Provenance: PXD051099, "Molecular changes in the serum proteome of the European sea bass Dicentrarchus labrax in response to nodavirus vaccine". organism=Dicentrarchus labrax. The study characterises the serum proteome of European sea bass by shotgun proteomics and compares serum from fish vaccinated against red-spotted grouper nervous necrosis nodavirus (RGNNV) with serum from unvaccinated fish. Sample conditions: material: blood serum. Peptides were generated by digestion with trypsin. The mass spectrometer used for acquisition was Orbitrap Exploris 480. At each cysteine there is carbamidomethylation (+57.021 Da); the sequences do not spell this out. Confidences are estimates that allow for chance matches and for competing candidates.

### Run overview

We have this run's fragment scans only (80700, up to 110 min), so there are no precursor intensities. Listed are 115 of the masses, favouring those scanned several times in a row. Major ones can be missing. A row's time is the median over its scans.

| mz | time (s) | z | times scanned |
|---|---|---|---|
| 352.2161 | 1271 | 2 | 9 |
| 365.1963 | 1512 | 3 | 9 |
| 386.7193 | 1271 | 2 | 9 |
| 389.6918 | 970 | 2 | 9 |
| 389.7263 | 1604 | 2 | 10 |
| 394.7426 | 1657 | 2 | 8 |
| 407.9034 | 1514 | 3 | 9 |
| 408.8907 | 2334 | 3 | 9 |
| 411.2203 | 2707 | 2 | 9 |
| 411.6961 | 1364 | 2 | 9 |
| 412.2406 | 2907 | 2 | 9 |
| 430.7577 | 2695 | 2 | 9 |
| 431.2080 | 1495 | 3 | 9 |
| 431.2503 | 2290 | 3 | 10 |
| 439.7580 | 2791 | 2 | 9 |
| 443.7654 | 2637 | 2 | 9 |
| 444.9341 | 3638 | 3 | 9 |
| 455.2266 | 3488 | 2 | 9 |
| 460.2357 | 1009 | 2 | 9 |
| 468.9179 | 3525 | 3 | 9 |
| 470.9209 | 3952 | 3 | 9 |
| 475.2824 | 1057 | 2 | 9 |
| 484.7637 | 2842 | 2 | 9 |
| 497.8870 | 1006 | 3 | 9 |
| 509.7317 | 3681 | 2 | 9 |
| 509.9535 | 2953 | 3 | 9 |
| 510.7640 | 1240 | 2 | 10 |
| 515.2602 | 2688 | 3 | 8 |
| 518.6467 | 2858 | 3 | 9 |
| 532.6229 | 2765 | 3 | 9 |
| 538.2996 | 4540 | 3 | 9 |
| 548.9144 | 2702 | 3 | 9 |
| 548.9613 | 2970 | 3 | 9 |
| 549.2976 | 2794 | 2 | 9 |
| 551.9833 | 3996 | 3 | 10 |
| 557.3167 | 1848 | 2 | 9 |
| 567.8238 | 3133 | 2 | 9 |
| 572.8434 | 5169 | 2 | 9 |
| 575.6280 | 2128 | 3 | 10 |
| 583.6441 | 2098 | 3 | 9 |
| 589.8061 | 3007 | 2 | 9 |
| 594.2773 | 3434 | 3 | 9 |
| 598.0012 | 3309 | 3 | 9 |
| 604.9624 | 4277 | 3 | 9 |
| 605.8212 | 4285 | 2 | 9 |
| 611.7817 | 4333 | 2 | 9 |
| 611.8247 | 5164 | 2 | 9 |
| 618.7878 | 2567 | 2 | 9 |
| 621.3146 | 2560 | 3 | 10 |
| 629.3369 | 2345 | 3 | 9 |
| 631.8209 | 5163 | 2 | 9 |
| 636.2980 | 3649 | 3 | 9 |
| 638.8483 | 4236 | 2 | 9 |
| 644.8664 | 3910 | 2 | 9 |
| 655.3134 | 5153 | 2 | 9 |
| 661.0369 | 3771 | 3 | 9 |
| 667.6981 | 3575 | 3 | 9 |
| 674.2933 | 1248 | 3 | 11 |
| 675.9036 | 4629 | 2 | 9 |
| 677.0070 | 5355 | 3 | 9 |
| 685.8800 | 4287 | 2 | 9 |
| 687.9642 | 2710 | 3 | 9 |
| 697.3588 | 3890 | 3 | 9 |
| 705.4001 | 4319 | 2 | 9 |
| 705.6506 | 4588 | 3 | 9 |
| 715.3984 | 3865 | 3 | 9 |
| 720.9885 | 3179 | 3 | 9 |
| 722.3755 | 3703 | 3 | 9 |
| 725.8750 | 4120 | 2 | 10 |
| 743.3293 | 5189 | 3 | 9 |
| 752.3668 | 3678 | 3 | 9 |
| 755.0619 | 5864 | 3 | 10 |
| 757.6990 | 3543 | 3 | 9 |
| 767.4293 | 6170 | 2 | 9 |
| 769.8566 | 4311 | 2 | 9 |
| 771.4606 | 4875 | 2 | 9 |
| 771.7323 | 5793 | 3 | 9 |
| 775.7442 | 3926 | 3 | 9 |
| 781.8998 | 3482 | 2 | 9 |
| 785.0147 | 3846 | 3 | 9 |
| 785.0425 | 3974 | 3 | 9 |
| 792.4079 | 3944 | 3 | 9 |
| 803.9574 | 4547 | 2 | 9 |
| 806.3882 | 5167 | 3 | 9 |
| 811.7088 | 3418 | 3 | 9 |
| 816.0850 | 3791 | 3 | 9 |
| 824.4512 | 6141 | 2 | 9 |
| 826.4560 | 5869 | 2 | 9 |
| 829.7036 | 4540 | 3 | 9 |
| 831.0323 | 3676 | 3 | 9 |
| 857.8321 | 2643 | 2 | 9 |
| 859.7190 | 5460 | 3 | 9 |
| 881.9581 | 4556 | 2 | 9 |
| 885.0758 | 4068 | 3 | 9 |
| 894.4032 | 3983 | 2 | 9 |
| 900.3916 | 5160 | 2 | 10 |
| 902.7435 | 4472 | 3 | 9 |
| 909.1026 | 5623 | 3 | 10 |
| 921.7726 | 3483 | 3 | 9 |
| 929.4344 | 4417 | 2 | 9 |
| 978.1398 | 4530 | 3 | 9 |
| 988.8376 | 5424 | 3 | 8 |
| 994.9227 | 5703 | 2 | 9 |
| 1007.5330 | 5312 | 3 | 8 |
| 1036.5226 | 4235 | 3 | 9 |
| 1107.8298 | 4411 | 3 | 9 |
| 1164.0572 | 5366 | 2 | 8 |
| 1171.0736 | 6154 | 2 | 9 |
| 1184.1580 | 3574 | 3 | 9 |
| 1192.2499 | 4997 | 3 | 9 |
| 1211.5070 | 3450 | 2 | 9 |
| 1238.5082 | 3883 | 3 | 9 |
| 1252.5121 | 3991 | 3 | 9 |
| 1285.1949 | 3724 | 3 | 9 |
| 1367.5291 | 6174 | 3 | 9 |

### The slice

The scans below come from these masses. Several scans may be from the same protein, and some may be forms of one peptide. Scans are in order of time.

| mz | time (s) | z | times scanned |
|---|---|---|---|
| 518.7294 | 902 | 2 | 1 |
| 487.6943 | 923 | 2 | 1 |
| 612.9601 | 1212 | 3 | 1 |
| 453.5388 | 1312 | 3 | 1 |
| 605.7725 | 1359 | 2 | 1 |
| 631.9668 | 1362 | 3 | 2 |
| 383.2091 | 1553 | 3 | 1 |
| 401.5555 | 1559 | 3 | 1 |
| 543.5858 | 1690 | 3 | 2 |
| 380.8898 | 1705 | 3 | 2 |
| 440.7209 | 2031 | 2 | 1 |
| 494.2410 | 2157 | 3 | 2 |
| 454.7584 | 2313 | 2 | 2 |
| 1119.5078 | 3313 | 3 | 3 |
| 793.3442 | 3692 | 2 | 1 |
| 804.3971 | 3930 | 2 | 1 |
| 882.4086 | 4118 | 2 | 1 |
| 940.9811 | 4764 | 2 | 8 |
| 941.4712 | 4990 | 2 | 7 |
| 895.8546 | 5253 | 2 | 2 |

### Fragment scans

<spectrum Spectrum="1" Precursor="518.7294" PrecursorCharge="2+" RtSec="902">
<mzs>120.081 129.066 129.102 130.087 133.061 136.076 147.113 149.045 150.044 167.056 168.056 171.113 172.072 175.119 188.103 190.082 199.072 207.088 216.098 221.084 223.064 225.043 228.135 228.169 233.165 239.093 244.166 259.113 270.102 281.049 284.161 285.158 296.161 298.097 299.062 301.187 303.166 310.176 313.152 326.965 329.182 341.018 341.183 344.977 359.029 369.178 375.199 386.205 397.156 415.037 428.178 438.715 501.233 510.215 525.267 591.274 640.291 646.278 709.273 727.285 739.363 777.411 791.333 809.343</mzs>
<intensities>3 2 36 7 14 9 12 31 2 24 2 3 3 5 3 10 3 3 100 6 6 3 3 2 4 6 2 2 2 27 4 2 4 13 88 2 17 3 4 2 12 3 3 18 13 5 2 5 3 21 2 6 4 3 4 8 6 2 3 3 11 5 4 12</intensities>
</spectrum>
First choice: CHVDGASYK
Confidence: highly likely
Lower-ranked matches: none
Protein: Uncharacterized protein (A0A8P4KDQ9)
Matched peaks:
y(1)-H2O 129.10
y(1)-NH3 130.09
imm. Y 136.08
y(1) 147.11
a(2) 270.10
b(2) 298.10
y(2) 310.18
y(8) 2+ 438.72
p-NH3 2+ 510.22
y(5) 525.27
y(6) 640.29
b(7)-H2O 709.27
b(7) 727.29
y(7) 739.36

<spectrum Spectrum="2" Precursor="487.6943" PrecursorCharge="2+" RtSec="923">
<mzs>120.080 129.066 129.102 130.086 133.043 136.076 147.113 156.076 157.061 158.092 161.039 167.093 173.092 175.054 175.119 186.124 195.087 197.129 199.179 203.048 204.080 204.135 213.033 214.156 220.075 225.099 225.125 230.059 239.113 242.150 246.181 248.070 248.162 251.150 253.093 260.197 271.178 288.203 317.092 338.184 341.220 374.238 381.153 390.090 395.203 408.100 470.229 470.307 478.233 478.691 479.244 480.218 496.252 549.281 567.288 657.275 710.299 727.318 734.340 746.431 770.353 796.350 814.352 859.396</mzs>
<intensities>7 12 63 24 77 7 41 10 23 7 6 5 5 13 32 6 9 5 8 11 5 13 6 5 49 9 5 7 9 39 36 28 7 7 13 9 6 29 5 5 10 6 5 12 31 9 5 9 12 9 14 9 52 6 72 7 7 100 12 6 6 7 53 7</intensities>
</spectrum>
First choice: CSCATGYR
Confidence: almost certain
Lower-ranked matches: none
Protein: Coagulation factor IX (f9a, A0A8P4GQN2)
Matched peaks:
a(1) 133.04
imm. Y 136.08
y(1)-NH3 158.09
AT internal 173.09
y(1) 175.12
a(2) 220.08
b(2)-H2O 230.06
b(2) 248.07
y(2) 338.18
b(3)-H2O 390.09
y(3) 395.20
b(3) 408.10
p-H2O 2+ 478.69
y(4) 496.25
y(5)-H2O 549.28
y(5) 567.29
y(6) 727.32
y(7) 814.35

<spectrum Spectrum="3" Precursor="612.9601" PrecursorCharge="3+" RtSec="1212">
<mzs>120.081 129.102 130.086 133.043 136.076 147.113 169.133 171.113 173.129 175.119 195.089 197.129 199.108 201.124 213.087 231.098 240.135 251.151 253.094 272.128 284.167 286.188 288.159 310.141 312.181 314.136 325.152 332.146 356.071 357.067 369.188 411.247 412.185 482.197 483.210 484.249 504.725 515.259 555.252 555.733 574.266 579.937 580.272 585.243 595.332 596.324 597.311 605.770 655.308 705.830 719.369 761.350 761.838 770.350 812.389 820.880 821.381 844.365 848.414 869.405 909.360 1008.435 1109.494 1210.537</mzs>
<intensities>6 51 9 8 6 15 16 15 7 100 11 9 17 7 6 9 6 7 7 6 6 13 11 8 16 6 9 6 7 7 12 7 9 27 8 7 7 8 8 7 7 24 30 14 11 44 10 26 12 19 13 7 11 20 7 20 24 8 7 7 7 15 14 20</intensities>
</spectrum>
First choice: VPTETVTTCEGNHVHR
Confidence: almost certain
Lower-ranked matches: none
Protein: Uncharacterized protein (A0A8P4KDQ9)
Matched peaks:
imm. C(cam) 133.04
a(2) 169.13
PT-CO internal 171.11
TV-CO internal 173.13
y(1) 175.12
b(2) 197.13
PT internal 199.11
TV internal 201.12
TE-H2O internal 213.09
TE internal 231.10
y(2) 312.18
TET-H2O internal 314.14
TET internal 332.15
y(3) 411.25
y(8) 2+ 504.73
y(9) 2+ 555.25
y(15) 3+ 579.94
y(15) 3+ iso1 580.27
y(10) 2+ 605.77
y(11) 2+ 655.31
y(12) 2+ 705.83
y(6) 719.37
y(13)-H2O 2+ 761.35
y(13)-NH3 2+ 761.84
y(13) 2+ 770.35
y(14) 2+ 820.88
y(14) 2+ iso1 821.38
y(7) 848.41
y(15) 2+ 869.41
y(8) 1008.44
y(9) 1109.49
y(10) 1210.54

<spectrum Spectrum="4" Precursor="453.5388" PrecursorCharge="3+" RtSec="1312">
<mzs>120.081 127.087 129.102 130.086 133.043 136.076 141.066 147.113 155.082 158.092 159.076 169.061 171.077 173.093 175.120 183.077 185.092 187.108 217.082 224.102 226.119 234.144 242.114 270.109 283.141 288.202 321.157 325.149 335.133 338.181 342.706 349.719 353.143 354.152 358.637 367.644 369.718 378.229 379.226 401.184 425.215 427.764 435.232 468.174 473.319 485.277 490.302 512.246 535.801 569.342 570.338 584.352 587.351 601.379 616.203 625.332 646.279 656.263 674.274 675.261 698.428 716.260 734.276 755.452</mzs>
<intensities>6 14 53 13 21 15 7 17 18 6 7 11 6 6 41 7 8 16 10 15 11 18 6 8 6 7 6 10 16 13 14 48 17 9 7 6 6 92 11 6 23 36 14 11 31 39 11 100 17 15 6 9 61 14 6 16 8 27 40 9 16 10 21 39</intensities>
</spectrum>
First choice: CNDKDTLSSYR
Confidence: almost certain
Lower-ranked matches: none
Protein: Uncharacterized protein (A0A8P4KDQ9)
Matched peaks:
a(1) 133.04
imm. Y 136.08
y(1)-NH3 158.09
y(1) 175.12
y(2)-NH3 321.16
y(2) 338.18
b(6)-H2O 2+ 358.64
b(6) 2+ 367.64
y(3) 425.22
y(4) 512.25
b(5)-NH3 616.20
y(5) 625.33
b(6)-H2O 716.26
b(6) 734.28
Looks chimeric with: EGTTDVGPQGKLR [z=3] - y(2) 288.20, y(4) 473.32, y(5) 601.38, y(6) 698.43, y(7) 755.45

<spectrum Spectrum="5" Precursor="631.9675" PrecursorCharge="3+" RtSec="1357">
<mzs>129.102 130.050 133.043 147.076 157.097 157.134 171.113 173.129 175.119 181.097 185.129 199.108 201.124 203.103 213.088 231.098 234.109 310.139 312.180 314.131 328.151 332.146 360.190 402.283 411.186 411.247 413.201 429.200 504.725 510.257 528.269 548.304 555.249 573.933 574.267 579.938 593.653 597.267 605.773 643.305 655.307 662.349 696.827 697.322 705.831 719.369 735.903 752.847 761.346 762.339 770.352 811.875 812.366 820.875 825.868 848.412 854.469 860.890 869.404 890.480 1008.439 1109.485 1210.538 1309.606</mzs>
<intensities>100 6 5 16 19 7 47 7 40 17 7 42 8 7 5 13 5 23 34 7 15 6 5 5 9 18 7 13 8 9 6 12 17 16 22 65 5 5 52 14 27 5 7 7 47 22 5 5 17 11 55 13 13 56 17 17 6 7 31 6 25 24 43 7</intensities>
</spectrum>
Compared with scan 3, this peptide measures about 57.02 Da heavier. The peaks in common include scan 3's y(10), y(10) 2+, y(11) 2+, y(12) 2+, y(13) 2+, y(14) 2+, y(15) 2+ and y(15) 3+.
First choice: GVPTETVTTCEGNHVHR
Confidence: almost certain
Lower-ranked matches: none
Protein: Uncharacterized protein (A0A8P4KDQ9)
Matched peaks:
a(2) 129.10
imm. C(cam) 133.04
b(2) 157.10
PT-CO internal 171.11
TV-CO internal 173.13
y(1) 175.12
PT-H2O internal 181.10
PT internal 199.11
TV internal 201.12
TT internal 203.10
TE-H2O internal 213.09
TE internal 231.10
PTE-H2O internal 310.14
y(2) 312.18
PTE internal 328.15
TET internal 332.15
y(6) 2+ 360.19
y(3) 411.25
PTET internal 429.20
y(8) 2+ 504.73
PTETV internal 528.27
y(4) 548.30
y(9) 2+ 555.25
y(15) 3+ 579.94
y(10) 2+ 605.77
y(11) 2+ 655.31
y(5) 662.35
y(12)-H2O 2+ 696.83
y(12)-NH3 2+ 697.32
y(12) 2+ 705.83
y(6) 719.37
y(13)-H2O 2+ 761.35
y(13) 2+ 770.35
y(14)-H2O 2+ 811.88
y(14)-NH3 2+ 812.37
y(14) 2+ 820.88
y(7) 848.41
y(15)-NH3 2+ 860.89
y(15) 2+ 869.40
y(8) 1008.44
y(9) 1109.49
y(10) 1210.54
y(11) 1309.61

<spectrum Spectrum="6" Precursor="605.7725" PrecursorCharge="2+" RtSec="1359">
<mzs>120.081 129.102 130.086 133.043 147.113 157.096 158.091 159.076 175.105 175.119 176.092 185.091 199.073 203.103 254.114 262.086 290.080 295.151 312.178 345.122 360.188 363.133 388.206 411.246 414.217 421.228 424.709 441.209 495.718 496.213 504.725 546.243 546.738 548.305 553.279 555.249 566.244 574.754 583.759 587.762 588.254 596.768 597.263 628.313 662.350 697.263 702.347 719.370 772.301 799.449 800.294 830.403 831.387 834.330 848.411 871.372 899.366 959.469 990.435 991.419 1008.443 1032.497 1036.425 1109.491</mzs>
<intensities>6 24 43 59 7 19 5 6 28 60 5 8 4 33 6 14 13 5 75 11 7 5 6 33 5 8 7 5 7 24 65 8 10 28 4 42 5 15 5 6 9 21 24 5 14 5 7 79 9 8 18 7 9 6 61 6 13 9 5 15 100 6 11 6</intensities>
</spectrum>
Relative to scan 3, the neutral mass is about 626.33 Da lighter. Shared peaks include scan 3's y(2), y(3), y(6), y(7), y(8), y(8) 2+, y(9) and y(9) 2+.
First choice: TTCEGNHVHR
Confidence: almost certain
Lower-ranked matches: none
Protein: Uncharacterized protein (A0A8P4KDQ9)
Matched peaks:
imm. C(cam) 133.04
y(1)-NH3 158.09
a(2) 175.11
y(1) 175.12
b(2)-H2O 185.09
b(2) 203.10
TC internal 262.09
CE internal 290.08
y(2)-NH3 295.15
y(2) 312.18
b(3)-H2O 345.12
y(6) 2+ 360.19
b(3) 363.13
y(3) 411.25
y(7) 2+ 424.71
y(8)-H2O 2+ 495.72
y(8)-NH3 2+ 496.21
y(8) 2+ 504.73
y(9)-H2O 2+ 546.24
y(9)-NH3 2+ 546.74
y(4) 548.31
y(9) 2+ 555.25
p-H2O 2+ 596.77
p-NH3 2+ 597.26
y(5) 662.35
y(6)-NH3 702.35
y(6) 719.37
a(7) 772.30
b(7) 800.29
y(7)-H2O 830.40
y(7)-NH3 831.39
y(7) 848.41
a(8) 871.37
b(8) 899.37
y(8)-H2O 990.44
y(8)-NH3 991.42
y(8) 1008.44
b(9) 1036.43
y(9) 1109.49

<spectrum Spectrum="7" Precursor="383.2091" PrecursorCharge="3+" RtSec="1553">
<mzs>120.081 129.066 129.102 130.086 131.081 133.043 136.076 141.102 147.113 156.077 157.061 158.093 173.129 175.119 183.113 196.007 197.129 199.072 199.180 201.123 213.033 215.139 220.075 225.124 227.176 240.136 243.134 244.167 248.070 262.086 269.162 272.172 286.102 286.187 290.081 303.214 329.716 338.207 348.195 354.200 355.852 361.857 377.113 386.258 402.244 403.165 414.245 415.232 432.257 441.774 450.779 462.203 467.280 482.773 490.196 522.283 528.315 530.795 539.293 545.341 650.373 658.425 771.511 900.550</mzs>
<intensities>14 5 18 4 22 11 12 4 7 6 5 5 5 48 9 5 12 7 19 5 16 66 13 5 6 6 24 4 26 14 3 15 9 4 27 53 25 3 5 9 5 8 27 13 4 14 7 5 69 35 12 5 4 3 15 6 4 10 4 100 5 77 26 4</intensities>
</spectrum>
First choice: SCEIIIEKR
Confidence: almost certain
Lower-ranked matches: none
Protein: Coagulation factor IX (f9a, A0A8P4GQN2)
Matched peaks:
imm. C(cam) 133.04
y(1)-NH3 158.09
y(1) 175.12
II-CO internal 199.18
EI-CO internal 215.14
a(2) 220.08
EI-H2O internal 225.12
II internal 227.18
EI internal 243.13
b(2) 248.07
CE-CO internal 262.09
y(2)-NH3 286.19
CE internal 290.08
y(2) 303.21
y(5) 2+ 329.72
y(8) 3+ 354.20
b(3) 377.11
y(6) 2+ 386.26
CEI internal 403.17
y(3)-H2O 414.25
y(3)-NH3 415.23
y(3) 432.26
y(7)-H2O 2+ 441.77
y(7) 2+ 450.78
a(4) 462.20
b(4) 490.20
y(8)-NH3 2+ 522.28
y(4)-NH3 528.32
y(8) 2+ 530.80
y(4) 545.34
y(5) 658.43
y(6) 771.51
y(7) 900.55

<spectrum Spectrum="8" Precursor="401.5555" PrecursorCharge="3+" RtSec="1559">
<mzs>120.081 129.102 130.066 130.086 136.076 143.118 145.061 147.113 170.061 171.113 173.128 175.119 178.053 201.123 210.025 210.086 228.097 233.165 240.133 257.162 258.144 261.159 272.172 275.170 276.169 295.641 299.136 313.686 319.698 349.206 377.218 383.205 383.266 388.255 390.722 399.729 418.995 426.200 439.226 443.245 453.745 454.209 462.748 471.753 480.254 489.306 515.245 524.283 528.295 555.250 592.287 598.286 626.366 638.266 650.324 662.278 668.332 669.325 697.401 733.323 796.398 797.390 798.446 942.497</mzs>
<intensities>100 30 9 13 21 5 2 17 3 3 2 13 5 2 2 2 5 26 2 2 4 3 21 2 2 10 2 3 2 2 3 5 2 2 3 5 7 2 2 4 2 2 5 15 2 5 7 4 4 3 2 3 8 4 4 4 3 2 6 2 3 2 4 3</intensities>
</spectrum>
First choice: FLGSTAHTLQK
Confidence: almost certain
Lower-ranked matches: none
Protein: Coagulation factor IX (f9a, A0A8P4GQN2)
Matched peaks:
imm. F 120.08
y(1)-H2O 129.10
y(1)-NH3 130.09
LG-CO internal 143.12
GS internal 145.06
y(1) 147.11
LG internal 171.11
a(2) 233.17
y(2)-H2O 257.16
y(2)-NH3 258.14
b(2) 261.16
y(2) 275.17
y(5) 2+ 313.69
y(6) 2+ 349.21
y(3) 388.26
y(7)-H2O 2+ 390.72
y(7) 2+ 399.73
y(8) 2+ 443.25
y(9)-H2O 2+ 462.75
y(9) 2+ 471.75
HTLQ internal 480.25
y(4) 489.31
y(10) 2+ 528.30
y(5) 626.37
y(6) 697.40
b(8)-H2O 797.39
y(7) 798.45
y(9) 942.50

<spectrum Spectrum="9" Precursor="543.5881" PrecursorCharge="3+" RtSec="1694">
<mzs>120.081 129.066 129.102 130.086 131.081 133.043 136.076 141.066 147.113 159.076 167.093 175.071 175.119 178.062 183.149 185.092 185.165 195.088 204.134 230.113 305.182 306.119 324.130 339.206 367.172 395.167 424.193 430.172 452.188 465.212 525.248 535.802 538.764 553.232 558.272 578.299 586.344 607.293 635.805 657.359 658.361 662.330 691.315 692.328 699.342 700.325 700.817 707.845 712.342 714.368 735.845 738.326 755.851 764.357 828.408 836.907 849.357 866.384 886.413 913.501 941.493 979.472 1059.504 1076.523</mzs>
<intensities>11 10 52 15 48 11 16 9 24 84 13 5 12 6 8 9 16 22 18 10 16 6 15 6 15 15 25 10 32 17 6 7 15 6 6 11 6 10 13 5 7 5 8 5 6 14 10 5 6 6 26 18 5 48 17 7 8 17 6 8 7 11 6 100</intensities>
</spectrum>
First choice: TGAEGHPLQCLCTGK
Confidence: almost certain
Lower-ranked matches: none
Protein: Uncharacterized protein (A0A8P4KDQ9)
Matched peaks:
GA internal 129.07
y(1)-H2O 129.10
y(1)-NH3 130.09
a(2) 131.08
imm. C(cam) 133.04
b(2)-H2O 141.07
y(1) 147.11
b(2) 159.08
GH-CO internal 167.09
GH internal 195.09
y(2) 204.13
b(3) 230.11
y(3) 305.18
EGH-H2O internal 306.12
EGH internal 324.13
AEGH internal 395.17
y(4) 465.21
y(9) 2+ 538.76
b(6) 553.23
y(5) 578.30
y(10) 2+ 607.29
y(11) 2+ 635.81
y(12)-H2O 2+ 691.32
y(12) 2+ 700.33
y(13) 2+ 735.85
y(6) 738.33
y(14) 2+ 764.36
y(7)-NH3 849.36
y(7) 866.38
y(8) 979.47
y(9)-NH3 1059.50
y(9) 1076.52

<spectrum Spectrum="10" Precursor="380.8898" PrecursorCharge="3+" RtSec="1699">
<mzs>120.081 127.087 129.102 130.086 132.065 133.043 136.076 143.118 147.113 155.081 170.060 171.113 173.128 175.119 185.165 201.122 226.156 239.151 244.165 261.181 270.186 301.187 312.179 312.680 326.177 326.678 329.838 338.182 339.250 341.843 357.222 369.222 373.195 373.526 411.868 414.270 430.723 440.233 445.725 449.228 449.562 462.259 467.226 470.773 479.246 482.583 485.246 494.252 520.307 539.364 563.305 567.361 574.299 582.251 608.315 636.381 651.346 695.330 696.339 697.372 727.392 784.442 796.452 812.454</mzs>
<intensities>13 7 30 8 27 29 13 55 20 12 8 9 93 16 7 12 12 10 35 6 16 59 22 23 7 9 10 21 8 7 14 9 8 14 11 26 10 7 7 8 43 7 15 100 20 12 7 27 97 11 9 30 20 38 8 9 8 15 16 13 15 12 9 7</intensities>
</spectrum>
First choice: TVRPICIGPK
Confidence: almost certain
Lower-ranked matches: none
Protein: Coagulation factor IX (f9a, A0A8P4GQN2)
Matched peaks:
GP-CO internal 127.09
y(1)-H2O 129.10
y(1)-NH3 130.09
imm. C(cam) 133.04
IG-CO internal 143.12
y(1) 147.11
GP internal 155.08
IG internal 171.11
a(2) 173.13
b(2) 201.12
y(2)-H2O 226.16
y(2) 244.17
y(3) 301.19
b(3) 357.22
y(4) 414.27
y(8)-NH3 2+ 462.26
y(8) 2+ 470.77
y(9) 2+ 520.31
a(5) 539.36
b(5) 567.36
y(5) 574.30
b(6) 727.39
y(7) 784.44

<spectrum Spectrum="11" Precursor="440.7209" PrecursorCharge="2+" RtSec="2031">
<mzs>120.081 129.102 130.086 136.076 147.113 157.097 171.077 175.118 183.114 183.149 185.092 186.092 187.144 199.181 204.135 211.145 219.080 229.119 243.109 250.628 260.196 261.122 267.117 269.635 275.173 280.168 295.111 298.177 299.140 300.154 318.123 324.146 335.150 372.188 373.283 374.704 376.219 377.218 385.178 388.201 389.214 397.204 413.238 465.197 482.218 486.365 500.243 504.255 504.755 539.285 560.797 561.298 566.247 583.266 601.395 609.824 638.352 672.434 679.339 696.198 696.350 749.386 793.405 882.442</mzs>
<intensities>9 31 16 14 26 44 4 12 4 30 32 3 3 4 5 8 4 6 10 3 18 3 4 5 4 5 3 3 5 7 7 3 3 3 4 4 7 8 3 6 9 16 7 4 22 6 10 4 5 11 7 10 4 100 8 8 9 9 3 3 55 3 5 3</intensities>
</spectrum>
First choice: SPITFCR
Confidence: almost certain
Lower-ranked matches: none
Protein: Coagulation factor IX (f9a, A0A8P4GQN2)
Matched peaks:
imm. F 120.08
a(2) 157.10
y(1) 175.12
PI-CO internal 183.15
b(2) 185.09
PI internal 211.15
b(3)-H2O 280.17
b(3) 298.18
y(2)-NH3 318.12
y(2) 335.15
y(6)-H2O 2+ 388.20
y(6) 2+ 397.20
y(3)-NH3 465.20
y(3) 482.22
y(4) 583.27
y(5) 696.35
y(6) 793.41
Looks chimeric with: KDQQM[+15.9949]ADLILK [z=3] - y(1) 147.11, y(2) 260.20, b(3) 372.19, y(3) 373.28, y(4) 486.37, b(4) 500.24, y(5) 601.40, y(6) 672.43

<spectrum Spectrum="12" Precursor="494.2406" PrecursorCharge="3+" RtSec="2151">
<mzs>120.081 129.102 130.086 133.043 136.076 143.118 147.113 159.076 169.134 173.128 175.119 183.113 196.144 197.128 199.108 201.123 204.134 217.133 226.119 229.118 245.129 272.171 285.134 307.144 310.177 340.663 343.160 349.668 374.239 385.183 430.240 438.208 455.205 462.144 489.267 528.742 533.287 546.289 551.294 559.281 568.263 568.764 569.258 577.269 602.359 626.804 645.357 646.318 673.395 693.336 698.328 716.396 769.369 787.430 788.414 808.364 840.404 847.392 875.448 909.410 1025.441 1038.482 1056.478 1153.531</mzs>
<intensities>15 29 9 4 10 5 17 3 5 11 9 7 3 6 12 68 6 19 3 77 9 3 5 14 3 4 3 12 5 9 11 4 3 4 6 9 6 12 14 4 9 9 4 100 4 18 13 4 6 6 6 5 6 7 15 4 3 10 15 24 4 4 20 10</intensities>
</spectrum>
First choice: VEVPFTDRTECK
Confidence: almost certain
Lower-ranked matches: none
Protein: Coagulation factor IX (f9a, A0A8P4GQN2)
Matched peaks:
imm. F 120.08
y(1)-H2O 129.10
y(1)-NH3 130.09
imm. C(cam) 133.04
y(1) 147.11
VP-CO internal 169.13
VP internal 197.13
a(2) 201.12
PF-CO internal 217.13
b(2) 229.12
PF internal 245.13
y(2) 307.14
b(3)-H2O 310.18
y(9) 3+ 385.18
y(7) 2+ 455.21
y(8) 2+ 528.74
y(9)-H2O 2+ 568.26
y(9)-H2O 2+ iso1 568.76
y(9) 2+ 577.27
y(10) 2+ 626.80
y(5) 693.34
y(6) 808.36
y(7) 909.41
y(8) 1056.48
y(9) 1153.53

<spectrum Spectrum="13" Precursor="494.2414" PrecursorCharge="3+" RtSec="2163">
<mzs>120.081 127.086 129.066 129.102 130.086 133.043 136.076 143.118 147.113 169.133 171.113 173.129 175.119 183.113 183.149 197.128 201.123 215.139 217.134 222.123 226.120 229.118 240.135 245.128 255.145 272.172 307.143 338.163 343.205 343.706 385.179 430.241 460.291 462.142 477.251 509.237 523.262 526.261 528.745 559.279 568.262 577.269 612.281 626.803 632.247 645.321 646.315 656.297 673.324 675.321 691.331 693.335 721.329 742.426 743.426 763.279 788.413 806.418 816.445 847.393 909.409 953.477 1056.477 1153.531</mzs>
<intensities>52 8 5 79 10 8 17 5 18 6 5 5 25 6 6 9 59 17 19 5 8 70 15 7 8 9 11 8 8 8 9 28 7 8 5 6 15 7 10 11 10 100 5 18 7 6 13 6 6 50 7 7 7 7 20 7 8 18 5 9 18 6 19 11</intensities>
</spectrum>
Same precursor as scan 12 and at about the same time. Recurring here: that scan's y(5), y(7), y(8), y(8) 2+, y(9), y(9) 2+, y(9) 3+ and y(10) 2+.
First choice: VEVPFTDRTECK
Confidence: almost certain
Lower-ranked matches: none
Protein: Coagulation factor IX (f9a, A0A8P4GQN2)
Matched peaks:
imm. F 120.08
y(1)-H2O 129.10
y(1)-NH3 130.09
imm. C(cam) 133.04
y(1) 147.11
VP-CO internal 169.13
VP internal 197.13
a(2) 201.12
PF-CO internal 217.13
b(2) 229.12
PF internal 245.13
y(2) 307.14
y(5)-H2O 2+ 338.16
y(9) 3+ 385.18
y(8) 2+ 528.75
y(9)-H2O 2+ 568.26
y(9) 2+ 577.27
y(10) 2+ 626.80
y(5)-H2O 675.32
y(11) 2+ 691.33
y(5) 693.34
y(7) 909.41
y(8) 1056.48
y(9) 1153.53

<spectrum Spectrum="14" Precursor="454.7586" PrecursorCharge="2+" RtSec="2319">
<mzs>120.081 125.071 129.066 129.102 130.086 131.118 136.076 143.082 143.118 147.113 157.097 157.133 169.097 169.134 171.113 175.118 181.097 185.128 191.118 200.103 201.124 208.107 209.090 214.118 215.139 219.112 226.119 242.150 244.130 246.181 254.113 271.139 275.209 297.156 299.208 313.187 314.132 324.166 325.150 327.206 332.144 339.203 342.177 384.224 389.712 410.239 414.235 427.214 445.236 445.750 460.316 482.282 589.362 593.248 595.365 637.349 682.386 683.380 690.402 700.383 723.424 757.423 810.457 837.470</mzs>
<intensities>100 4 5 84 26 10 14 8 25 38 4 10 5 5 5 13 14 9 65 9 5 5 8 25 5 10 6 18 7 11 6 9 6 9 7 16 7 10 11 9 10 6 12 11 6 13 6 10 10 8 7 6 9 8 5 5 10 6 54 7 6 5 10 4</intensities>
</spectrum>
First choice: AFTETLVK
Confidence: almost certain
Lower-ranked matches: none
Protein: Coagulation factor IX (f9a, A0A8P4GQN2)
Matched peaks:
imm. F 120.08
y(1)-H2O 129.10
y(1)-NH3 130.09
y(1) 147.11
a(2) 191.12
b(2) 219.11
y(2) 246.18
TET-H2O internal 314.13
TET internal 332.14
p-H2O 2+ 445.75
y(4) 460.32
y(6) 690.40
y(7) 837.47

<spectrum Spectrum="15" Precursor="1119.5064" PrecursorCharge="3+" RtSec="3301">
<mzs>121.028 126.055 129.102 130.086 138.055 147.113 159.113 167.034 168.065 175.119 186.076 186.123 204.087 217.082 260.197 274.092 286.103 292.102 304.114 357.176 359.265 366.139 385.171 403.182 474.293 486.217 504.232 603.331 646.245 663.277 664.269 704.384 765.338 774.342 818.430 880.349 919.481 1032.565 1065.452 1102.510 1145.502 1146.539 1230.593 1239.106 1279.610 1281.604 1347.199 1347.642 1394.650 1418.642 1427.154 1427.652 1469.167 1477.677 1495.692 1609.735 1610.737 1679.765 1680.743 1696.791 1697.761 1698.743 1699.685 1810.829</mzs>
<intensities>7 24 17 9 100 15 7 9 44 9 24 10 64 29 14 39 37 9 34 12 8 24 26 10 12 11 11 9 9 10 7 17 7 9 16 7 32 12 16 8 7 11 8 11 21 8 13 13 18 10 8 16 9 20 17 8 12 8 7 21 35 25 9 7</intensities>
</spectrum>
First choice: TDSVTCSEGKPQQQISN[+0.9840]TDCSLTNTEDVLK
Confidence: more likely than not
Lower-ranked matches: TDSVTCSEGKPQQQ[+0.9840]ISNTDCSLTNTEDVLK - less likely
The peaks do not settle the modification site.
Protein: Uncharacterized protein (A0A8P4KDQ9)
Matched peaks (best match):
y(1)-H2O 129.10
y(1)-NH3 130.09
y(1) 147.11
GK internal 186.12
b(2) 217.08
y(2) 260.20
b(3)-H2O 286.10
b(3) 304.11
y(3) 359.27
b(4)-H2O 385.17
b(4) 403.18
y(4) 474.29
b(5)-H2O 486.22
b(5) 504.23
y(5) 603.33
b(6)-H2O 646.25
b(6) 664.27
y(6) 704.38
b(14)-NH3 2+ 765.34
y(7) 818.43
b(8) 880.35
y(8) 919.48
y(9) 1032.57
b(10) 1065.45
y(20) 2+ 1146.54
y(22)-NH3 2+ 1230.59
y(22) 2+ 1239.11
y(11) 1279.61
y(12) 1394.65
b(13) 1418.64
y(25) 2+ 1427.15
y(25) 2+ iso1 1427.65
y(26)-NH3 2+ 1469.17
y(26) 2+ 1477.68
y(13) 1495.69
y(14) 1610.74
y(15)-H2O 1679.77
y(15)-NH3 1680.74
y(15) 1697.76
y(16) 1810.83

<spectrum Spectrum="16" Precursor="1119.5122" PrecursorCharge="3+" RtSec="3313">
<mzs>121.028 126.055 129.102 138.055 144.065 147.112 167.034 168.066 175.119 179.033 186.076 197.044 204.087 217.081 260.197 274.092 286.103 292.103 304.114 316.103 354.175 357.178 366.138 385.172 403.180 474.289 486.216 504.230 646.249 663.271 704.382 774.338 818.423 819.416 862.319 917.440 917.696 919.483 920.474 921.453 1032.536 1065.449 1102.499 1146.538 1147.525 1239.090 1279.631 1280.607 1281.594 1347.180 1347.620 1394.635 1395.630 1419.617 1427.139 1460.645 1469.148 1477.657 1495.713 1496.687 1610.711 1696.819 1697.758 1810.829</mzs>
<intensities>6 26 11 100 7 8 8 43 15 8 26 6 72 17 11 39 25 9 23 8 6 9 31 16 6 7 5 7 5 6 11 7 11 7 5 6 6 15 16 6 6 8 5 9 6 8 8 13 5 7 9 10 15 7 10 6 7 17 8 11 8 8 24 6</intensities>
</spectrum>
First choice: TDSVTCSEGKPQQQISNTDCSLTN[+0.9840]TEDVLK
Confidence: less likely
Lower-ranked matches: TDSVTCSEGKPQQQISN[+0.9840]TDCSLTNTEDVLK - less likely
The peaks do not settle the modification site.
Protein: Uncharacterized protein (A0A8P4KDQ9), if the peptide is right
Matched peaks (best match):
y(1)-H2O 129.10
y(1) 147.11
b(2) 217.08
y(2) 260.20
b(3)-H2O 286.10
b(3) 304.11
PQQ internal 354.18
b(4)-H2O 385.17
b(4) 403.18
y(4) 474.29
b(5)-H2O 486.22
b(5) 504.23
b(6)-H2O 646.25
y(6) 704.38
y(7) 819.42
b(8)-H2O 862.32
y(8) 920.47
b(10) 1065.45
y(20) 2+ 1146.54
y(22) 2+ 1239.09
y(11) 1280.61
y(12) 1395.63
y(25) 2+ 1427.14
y(26)-NH3 2+ 1469.15
y(26) 2+ 1477.66
y(13) 1496.69
y(14) 1610.71
y(15) 1697.76
y(16) 1810.83

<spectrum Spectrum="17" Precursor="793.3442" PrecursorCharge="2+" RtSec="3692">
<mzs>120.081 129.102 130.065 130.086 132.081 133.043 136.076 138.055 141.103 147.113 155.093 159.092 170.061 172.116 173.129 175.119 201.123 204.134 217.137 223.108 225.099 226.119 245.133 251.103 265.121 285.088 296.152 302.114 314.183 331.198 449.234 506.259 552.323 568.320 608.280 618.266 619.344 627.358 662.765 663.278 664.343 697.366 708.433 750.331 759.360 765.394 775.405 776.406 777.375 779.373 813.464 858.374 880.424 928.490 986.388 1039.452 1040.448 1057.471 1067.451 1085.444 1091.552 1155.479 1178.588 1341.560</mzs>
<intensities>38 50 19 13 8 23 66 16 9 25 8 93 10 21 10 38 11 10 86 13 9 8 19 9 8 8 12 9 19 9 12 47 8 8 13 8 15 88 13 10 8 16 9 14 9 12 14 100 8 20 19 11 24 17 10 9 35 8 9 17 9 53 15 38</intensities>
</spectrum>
First choice: MIWDCTCIGSGTGK
Confidence: almost certain
Lower-ranked matches: none
Protein: Uncharacterized protein (A0A8P4KDQ9)
Matched peaks:
y(1)-H2O 129.10
y(1)-NH3 130.09
imm. C(cam) 133.04
y(1) 147.11
imm. W 159.09
y(2) 204.13
a(2) 217.14
b(2) 245.13
y(5) 449.23
y(6) 506.26
y(7) 619.34
y(12)-NH3 2+ 662.77
y(8) 779.37
y(9) 880.42
y(10) 1040.45
y(11) 1155.48
y(12) 1341.56

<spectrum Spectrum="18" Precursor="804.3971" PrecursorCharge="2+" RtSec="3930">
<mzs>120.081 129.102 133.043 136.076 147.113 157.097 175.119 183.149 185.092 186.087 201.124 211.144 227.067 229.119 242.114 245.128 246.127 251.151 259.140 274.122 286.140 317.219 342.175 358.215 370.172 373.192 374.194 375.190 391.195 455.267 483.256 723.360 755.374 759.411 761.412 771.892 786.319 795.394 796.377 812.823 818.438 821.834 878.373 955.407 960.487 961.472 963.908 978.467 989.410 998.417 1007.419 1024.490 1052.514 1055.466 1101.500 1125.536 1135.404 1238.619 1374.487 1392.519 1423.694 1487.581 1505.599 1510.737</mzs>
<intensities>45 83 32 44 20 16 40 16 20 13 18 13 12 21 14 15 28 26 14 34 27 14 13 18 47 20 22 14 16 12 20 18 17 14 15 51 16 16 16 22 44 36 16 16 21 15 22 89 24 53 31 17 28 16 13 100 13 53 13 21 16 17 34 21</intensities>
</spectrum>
First choice: PSGQLFCGGSILSER
Confidence: almost certain
Lower-ranked matches: none
Protein: Coagulation factor IX (f9a, A0A8P4GQN2)
Matched peaks:
imm. F 120.08
imm. C(cam) 133.04
a(2) 157.10
y(1) 175.12
b(2) 185.09
b(3) 242.11
a(4) 342.18
b(4) 370.17
y(3) 391.20
b(5) 483.26
y(7) 761.41
p-H2O 2+ 795.39
y(8) 818.44
y(9) 978.47
y(10) 1125.54
y(11) 1238.62
y(13) 1423.69
y(14) 1510.74

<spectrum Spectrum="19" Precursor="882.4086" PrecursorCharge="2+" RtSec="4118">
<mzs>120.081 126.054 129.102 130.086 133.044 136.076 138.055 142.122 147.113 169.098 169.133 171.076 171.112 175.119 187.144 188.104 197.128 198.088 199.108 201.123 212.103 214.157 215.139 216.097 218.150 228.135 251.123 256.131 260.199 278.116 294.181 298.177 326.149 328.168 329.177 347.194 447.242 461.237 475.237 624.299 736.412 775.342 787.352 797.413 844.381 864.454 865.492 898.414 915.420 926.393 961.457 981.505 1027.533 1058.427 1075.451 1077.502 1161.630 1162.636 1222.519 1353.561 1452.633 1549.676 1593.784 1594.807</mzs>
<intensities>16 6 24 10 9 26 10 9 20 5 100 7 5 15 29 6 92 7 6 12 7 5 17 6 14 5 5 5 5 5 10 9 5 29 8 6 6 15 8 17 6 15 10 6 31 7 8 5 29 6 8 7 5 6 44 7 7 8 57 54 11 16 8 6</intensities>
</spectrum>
First choice: ITPVMFCAGYYNEAK
Confidence: almost certain
Lower-ranked matches: none
Protein: Coagulation factor IX (f9a, A0A8P4GQN2)
Matched peaks:
imm. F 120.08
y(1)-H2O 129.10
y(1)-NH3 130.09
imm. C(cam) 133.04
imm. Y 136.08
y(1) 147.11
TP-CO internal 171.11
a(2) 187.14
b(2)-H2O 197.13
TP internal 199.11
y(2)-NH3 201.12
b(2) 215.14
y(2) 218.15
YN internal 278.12
b(3)-H2O 294.18
TPV internal 298.18
PVM internal 328.17
y(3) 347.19
y(4) 461.24
PVMF internal 475.24
y(5) 624.30
y(13) 2+ 775.34
y(7) 844.38
y(8) 915.42
y(9)-NH3 1058.43
y(9) 1075.45
y(10) 1222.52
y(11) 1353.56
y(12) 1452.63
y(13) 1549.68

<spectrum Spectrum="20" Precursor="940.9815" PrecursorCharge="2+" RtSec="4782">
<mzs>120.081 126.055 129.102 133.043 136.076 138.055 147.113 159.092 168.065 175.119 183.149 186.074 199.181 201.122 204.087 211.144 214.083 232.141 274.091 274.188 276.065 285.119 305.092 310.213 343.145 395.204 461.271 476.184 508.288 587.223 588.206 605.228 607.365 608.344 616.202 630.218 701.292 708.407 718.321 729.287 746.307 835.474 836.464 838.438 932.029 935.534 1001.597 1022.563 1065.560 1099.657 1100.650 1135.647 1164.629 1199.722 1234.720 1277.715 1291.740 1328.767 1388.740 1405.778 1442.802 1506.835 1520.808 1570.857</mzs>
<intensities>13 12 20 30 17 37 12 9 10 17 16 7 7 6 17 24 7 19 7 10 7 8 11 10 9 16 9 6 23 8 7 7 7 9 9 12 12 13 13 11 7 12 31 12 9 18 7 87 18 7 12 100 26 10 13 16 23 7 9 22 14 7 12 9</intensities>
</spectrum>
First choice: LSCDNGVISVQTVLYGR
Confidence: almost certain
Lower-ranked matches: none
Protein: Uncharacterized protein (A0A8P4KDQ9)
Matched peaks:
imm. C(cam) 133.04
imm. Y 136.08
y(1) 175.12
b(2) 201.12
y(2) 232.14
CD internal 276.07
b(3)-H2O 343.15
y(3) 395.20
b(4) 476.18
y(4) 508.29
b(6)-NH3 630.22
y(6) 708.41
a(7) 718.32
b(7)-NH3 729.29
b(7) 746.31
y(7) 836.46
y(8) 935.53
y(9) 1022.56
y(10) 1135.65
y(11) 1234.72
y(12) 1291.74
y(13) 1405.78
y(14) 1520.81

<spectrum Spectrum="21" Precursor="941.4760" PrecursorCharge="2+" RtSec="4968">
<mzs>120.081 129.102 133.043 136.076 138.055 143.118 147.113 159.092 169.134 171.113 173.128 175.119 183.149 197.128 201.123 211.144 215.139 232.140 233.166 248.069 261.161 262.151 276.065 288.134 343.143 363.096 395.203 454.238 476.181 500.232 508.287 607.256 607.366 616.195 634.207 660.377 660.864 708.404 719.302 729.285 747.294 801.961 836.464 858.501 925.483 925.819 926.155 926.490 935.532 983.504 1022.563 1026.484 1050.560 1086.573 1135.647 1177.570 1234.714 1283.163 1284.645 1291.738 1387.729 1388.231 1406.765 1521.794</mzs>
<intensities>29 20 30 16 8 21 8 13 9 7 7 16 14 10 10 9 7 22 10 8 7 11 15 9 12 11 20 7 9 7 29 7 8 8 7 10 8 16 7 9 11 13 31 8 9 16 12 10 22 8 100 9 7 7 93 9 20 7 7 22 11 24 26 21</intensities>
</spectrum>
Compared with scan 20, the neutral mass is about 0.99 Da heavier. The peaks in common include scan 20's y(4), y(6), y(7), y(8), y(9), y(10), y(11) and y(12). Shifted by that mass: scan 20's b(7) to 747.29, y(13) to 1406.77, y(14) to 1521.79.
First choice: LSCDN[+0.9840]GVISVQTVLYGR
Confidence: almost certain
Lower-ranked matches: none
Protein: Uncharacterized protein (A0A8P4KDQ9)
Matched peaks:
imm. C(cam) 133.04
imm. Y 136.08
a(2) 173.13
y(1) 175.12
b(2) 201.12
y(2) 232.14
SC internal 248.07
CD internal 276.07
b(3)-H2O 343.14
SCD internal 363.10
y(3) 395.20
b(4) 476.18
y(4) 508.29
y(6) 708.40
a(7) 719.30
b(7)-H2O 729.29
b(7) 747.29
y(7) 836.46
y(8) 935.53
y(9) 1022.56
y(10) 1135.65
y(11) 1234.71
y(12) 1291.74
y(13) 1406.77
y(14) 1521.79

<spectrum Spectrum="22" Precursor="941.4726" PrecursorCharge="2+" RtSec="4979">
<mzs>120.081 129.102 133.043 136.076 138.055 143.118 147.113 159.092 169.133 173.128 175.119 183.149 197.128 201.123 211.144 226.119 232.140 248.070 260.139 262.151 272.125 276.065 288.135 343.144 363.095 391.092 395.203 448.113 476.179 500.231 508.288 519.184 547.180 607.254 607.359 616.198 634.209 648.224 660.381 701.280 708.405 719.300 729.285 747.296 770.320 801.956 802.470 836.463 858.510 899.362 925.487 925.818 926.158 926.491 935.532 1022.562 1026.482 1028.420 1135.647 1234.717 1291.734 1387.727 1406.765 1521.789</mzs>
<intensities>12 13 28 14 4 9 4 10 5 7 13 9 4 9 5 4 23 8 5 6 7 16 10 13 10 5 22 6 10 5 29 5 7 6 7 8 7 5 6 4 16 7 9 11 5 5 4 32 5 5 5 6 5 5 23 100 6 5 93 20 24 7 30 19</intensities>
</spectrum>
The same precursor as scan 21 and at about the same time. Shared peaks include scan 21's y(7), y(8), y(9), y(10), y(11), y(12), y(13) and y(14).
First choice: LSCDN[+0.9840]GVISVQTVLYGR
Confidence: almost certain
Lower-ranked matches: none
Protein: Uncharacterized protein (A0A8P4KDQ9)
Matched peaks:
imm. C(cam) 133.04
imm. Y 136.08
a(2) 173.13
y(1) 175.12
b(2) 201.12
y(2) 232.14
SC internal 248.07
N[+0.9840]GV internal 272.13
CD internal 276.07
b(3)-H2O 343.14
SCD internal 363.10
CDN[+0.9840] internal 391.09
y(3) 395.20
CDN[+0.9840]G internal 448.11
b(4) 476.18
y(4) 508.29
y(5) 607.36
b(6) 648.22
y(6) 708.41
a(7) 719.30
b(7)-H2O 729.29
b(7) 747.30
y(7) 836.46
y(8) 935.53
y(9) 1022.56
y(10) 1135.65
y(11) 1234.72
y(12) 1291.73
y(13) 1406.77
y(14) 1521.79

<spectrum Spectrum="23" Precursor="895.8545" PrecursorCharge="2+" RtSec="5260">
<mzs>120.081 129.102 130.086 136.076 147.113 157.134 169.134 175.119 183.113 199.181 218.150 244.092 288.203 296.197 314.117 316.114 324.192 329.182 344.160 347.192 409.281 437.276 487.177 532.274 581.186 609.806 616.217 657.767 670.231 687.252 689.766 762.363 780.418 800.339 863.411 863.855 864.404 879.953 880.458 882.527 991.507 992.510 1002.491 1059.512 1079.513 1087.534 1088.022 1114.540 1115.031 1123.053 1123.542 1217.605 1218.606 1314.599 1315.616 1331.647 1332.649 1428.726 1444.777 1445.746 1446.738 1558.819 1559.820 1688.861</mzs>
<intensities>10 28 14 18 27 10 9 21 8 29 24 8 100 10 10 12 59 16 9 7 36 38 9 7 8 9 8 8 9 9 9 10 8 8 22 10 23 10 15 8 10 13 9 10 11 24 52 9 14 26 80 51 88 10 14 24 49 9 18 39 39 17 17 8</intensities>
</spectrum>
First choice: unknown

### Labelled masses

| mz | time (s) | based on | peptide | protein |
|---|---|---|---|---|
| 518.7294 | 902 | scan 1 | CHVDGASYK | Uncharacterized protein (A0A8P4KDQ9) |
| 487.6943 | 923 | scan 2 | CSCATGYR | f9a |
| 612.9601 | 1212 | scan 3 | VPTETVTTCEGNHVHR | Uncharacterized protein (A0A8P4KDQ9) |
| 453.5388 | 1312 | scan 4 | CNDKDTLSSYR | Uncharacterized protein (A0A8P4KDQ9) |
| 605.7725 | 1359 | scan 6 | TTCEGNHVHR | Uncharacterized protein (A0A8P4KDQ9) |
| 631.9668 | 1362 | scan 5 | GVPTETVTTCEGNHVHR | Uncharacterized protein (A0A8P4KDQ9) |
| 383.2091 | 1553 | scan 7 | SCEIIIEKR | f9a |
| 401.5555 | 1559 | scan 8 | FLGSTAHTLQK | f9a |
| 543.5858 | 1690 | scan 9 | TGAEGHPLQCLCTGK | Uncharacterized protein (A0A8P4KDQ9) |
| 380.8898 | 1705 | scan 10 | TVRPICIGPK | f9a |
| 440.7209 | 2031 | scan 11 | SPITFCR | f9a |
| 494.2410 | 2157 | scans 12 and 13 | VEVPFTDRTECK | f9a |
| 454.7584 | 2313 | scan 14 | AFTETLVK | f9a |
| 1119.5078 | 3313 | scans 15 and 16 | TDSVTCSEGKPQQQISN[+0.9840]TDCSLTNTEDVLK (site uncertain) | Uncharacterized protein (A0A8P4KDQ9) |
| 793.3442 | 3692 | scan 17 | MIWDCTCIGSGTGK | Uncharacterized protein (A0A8P4KDQ9) |
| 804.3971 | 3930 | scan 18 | PSGQLFCGGSILSER | f9a |
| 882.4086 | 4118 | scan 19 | ITPVMFCAGYYNEAK | f9a |
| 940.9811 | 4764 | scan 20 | LSCDNGVISVQTVLYGR | Uncharacterized protein (A0A8P4KDQ9) |
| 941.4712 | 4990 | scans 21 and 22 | LSCDN[+0.9840]GVISVQTVLYGR | Uncharacterized protein (A0A8P4KDQ9) |
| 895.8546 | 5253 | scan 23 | unlabelled | - |

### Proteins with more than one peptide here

- Scans 1, 3, 4, 5, 6, 9, 15, 17, 20, 21 and 22: 9 peptides of Uncharacterized protein (A0A8P4KDQ9). These scans cover residues 1-14, 23-31, 113-123, 131-145 and 175-238 of its 380 residues. Scan 16 may belong here too.
- Scans 2, 7, 8, 10, 11, 12, 13, 14, 18 and 19: 9 peptides of Coagulation factor IX (f9a, A0A8P4GQN2). These scans cover residues 132-140, 162-169, 287-301, 365-389, 404-426 and 433-447 of its 517 residues.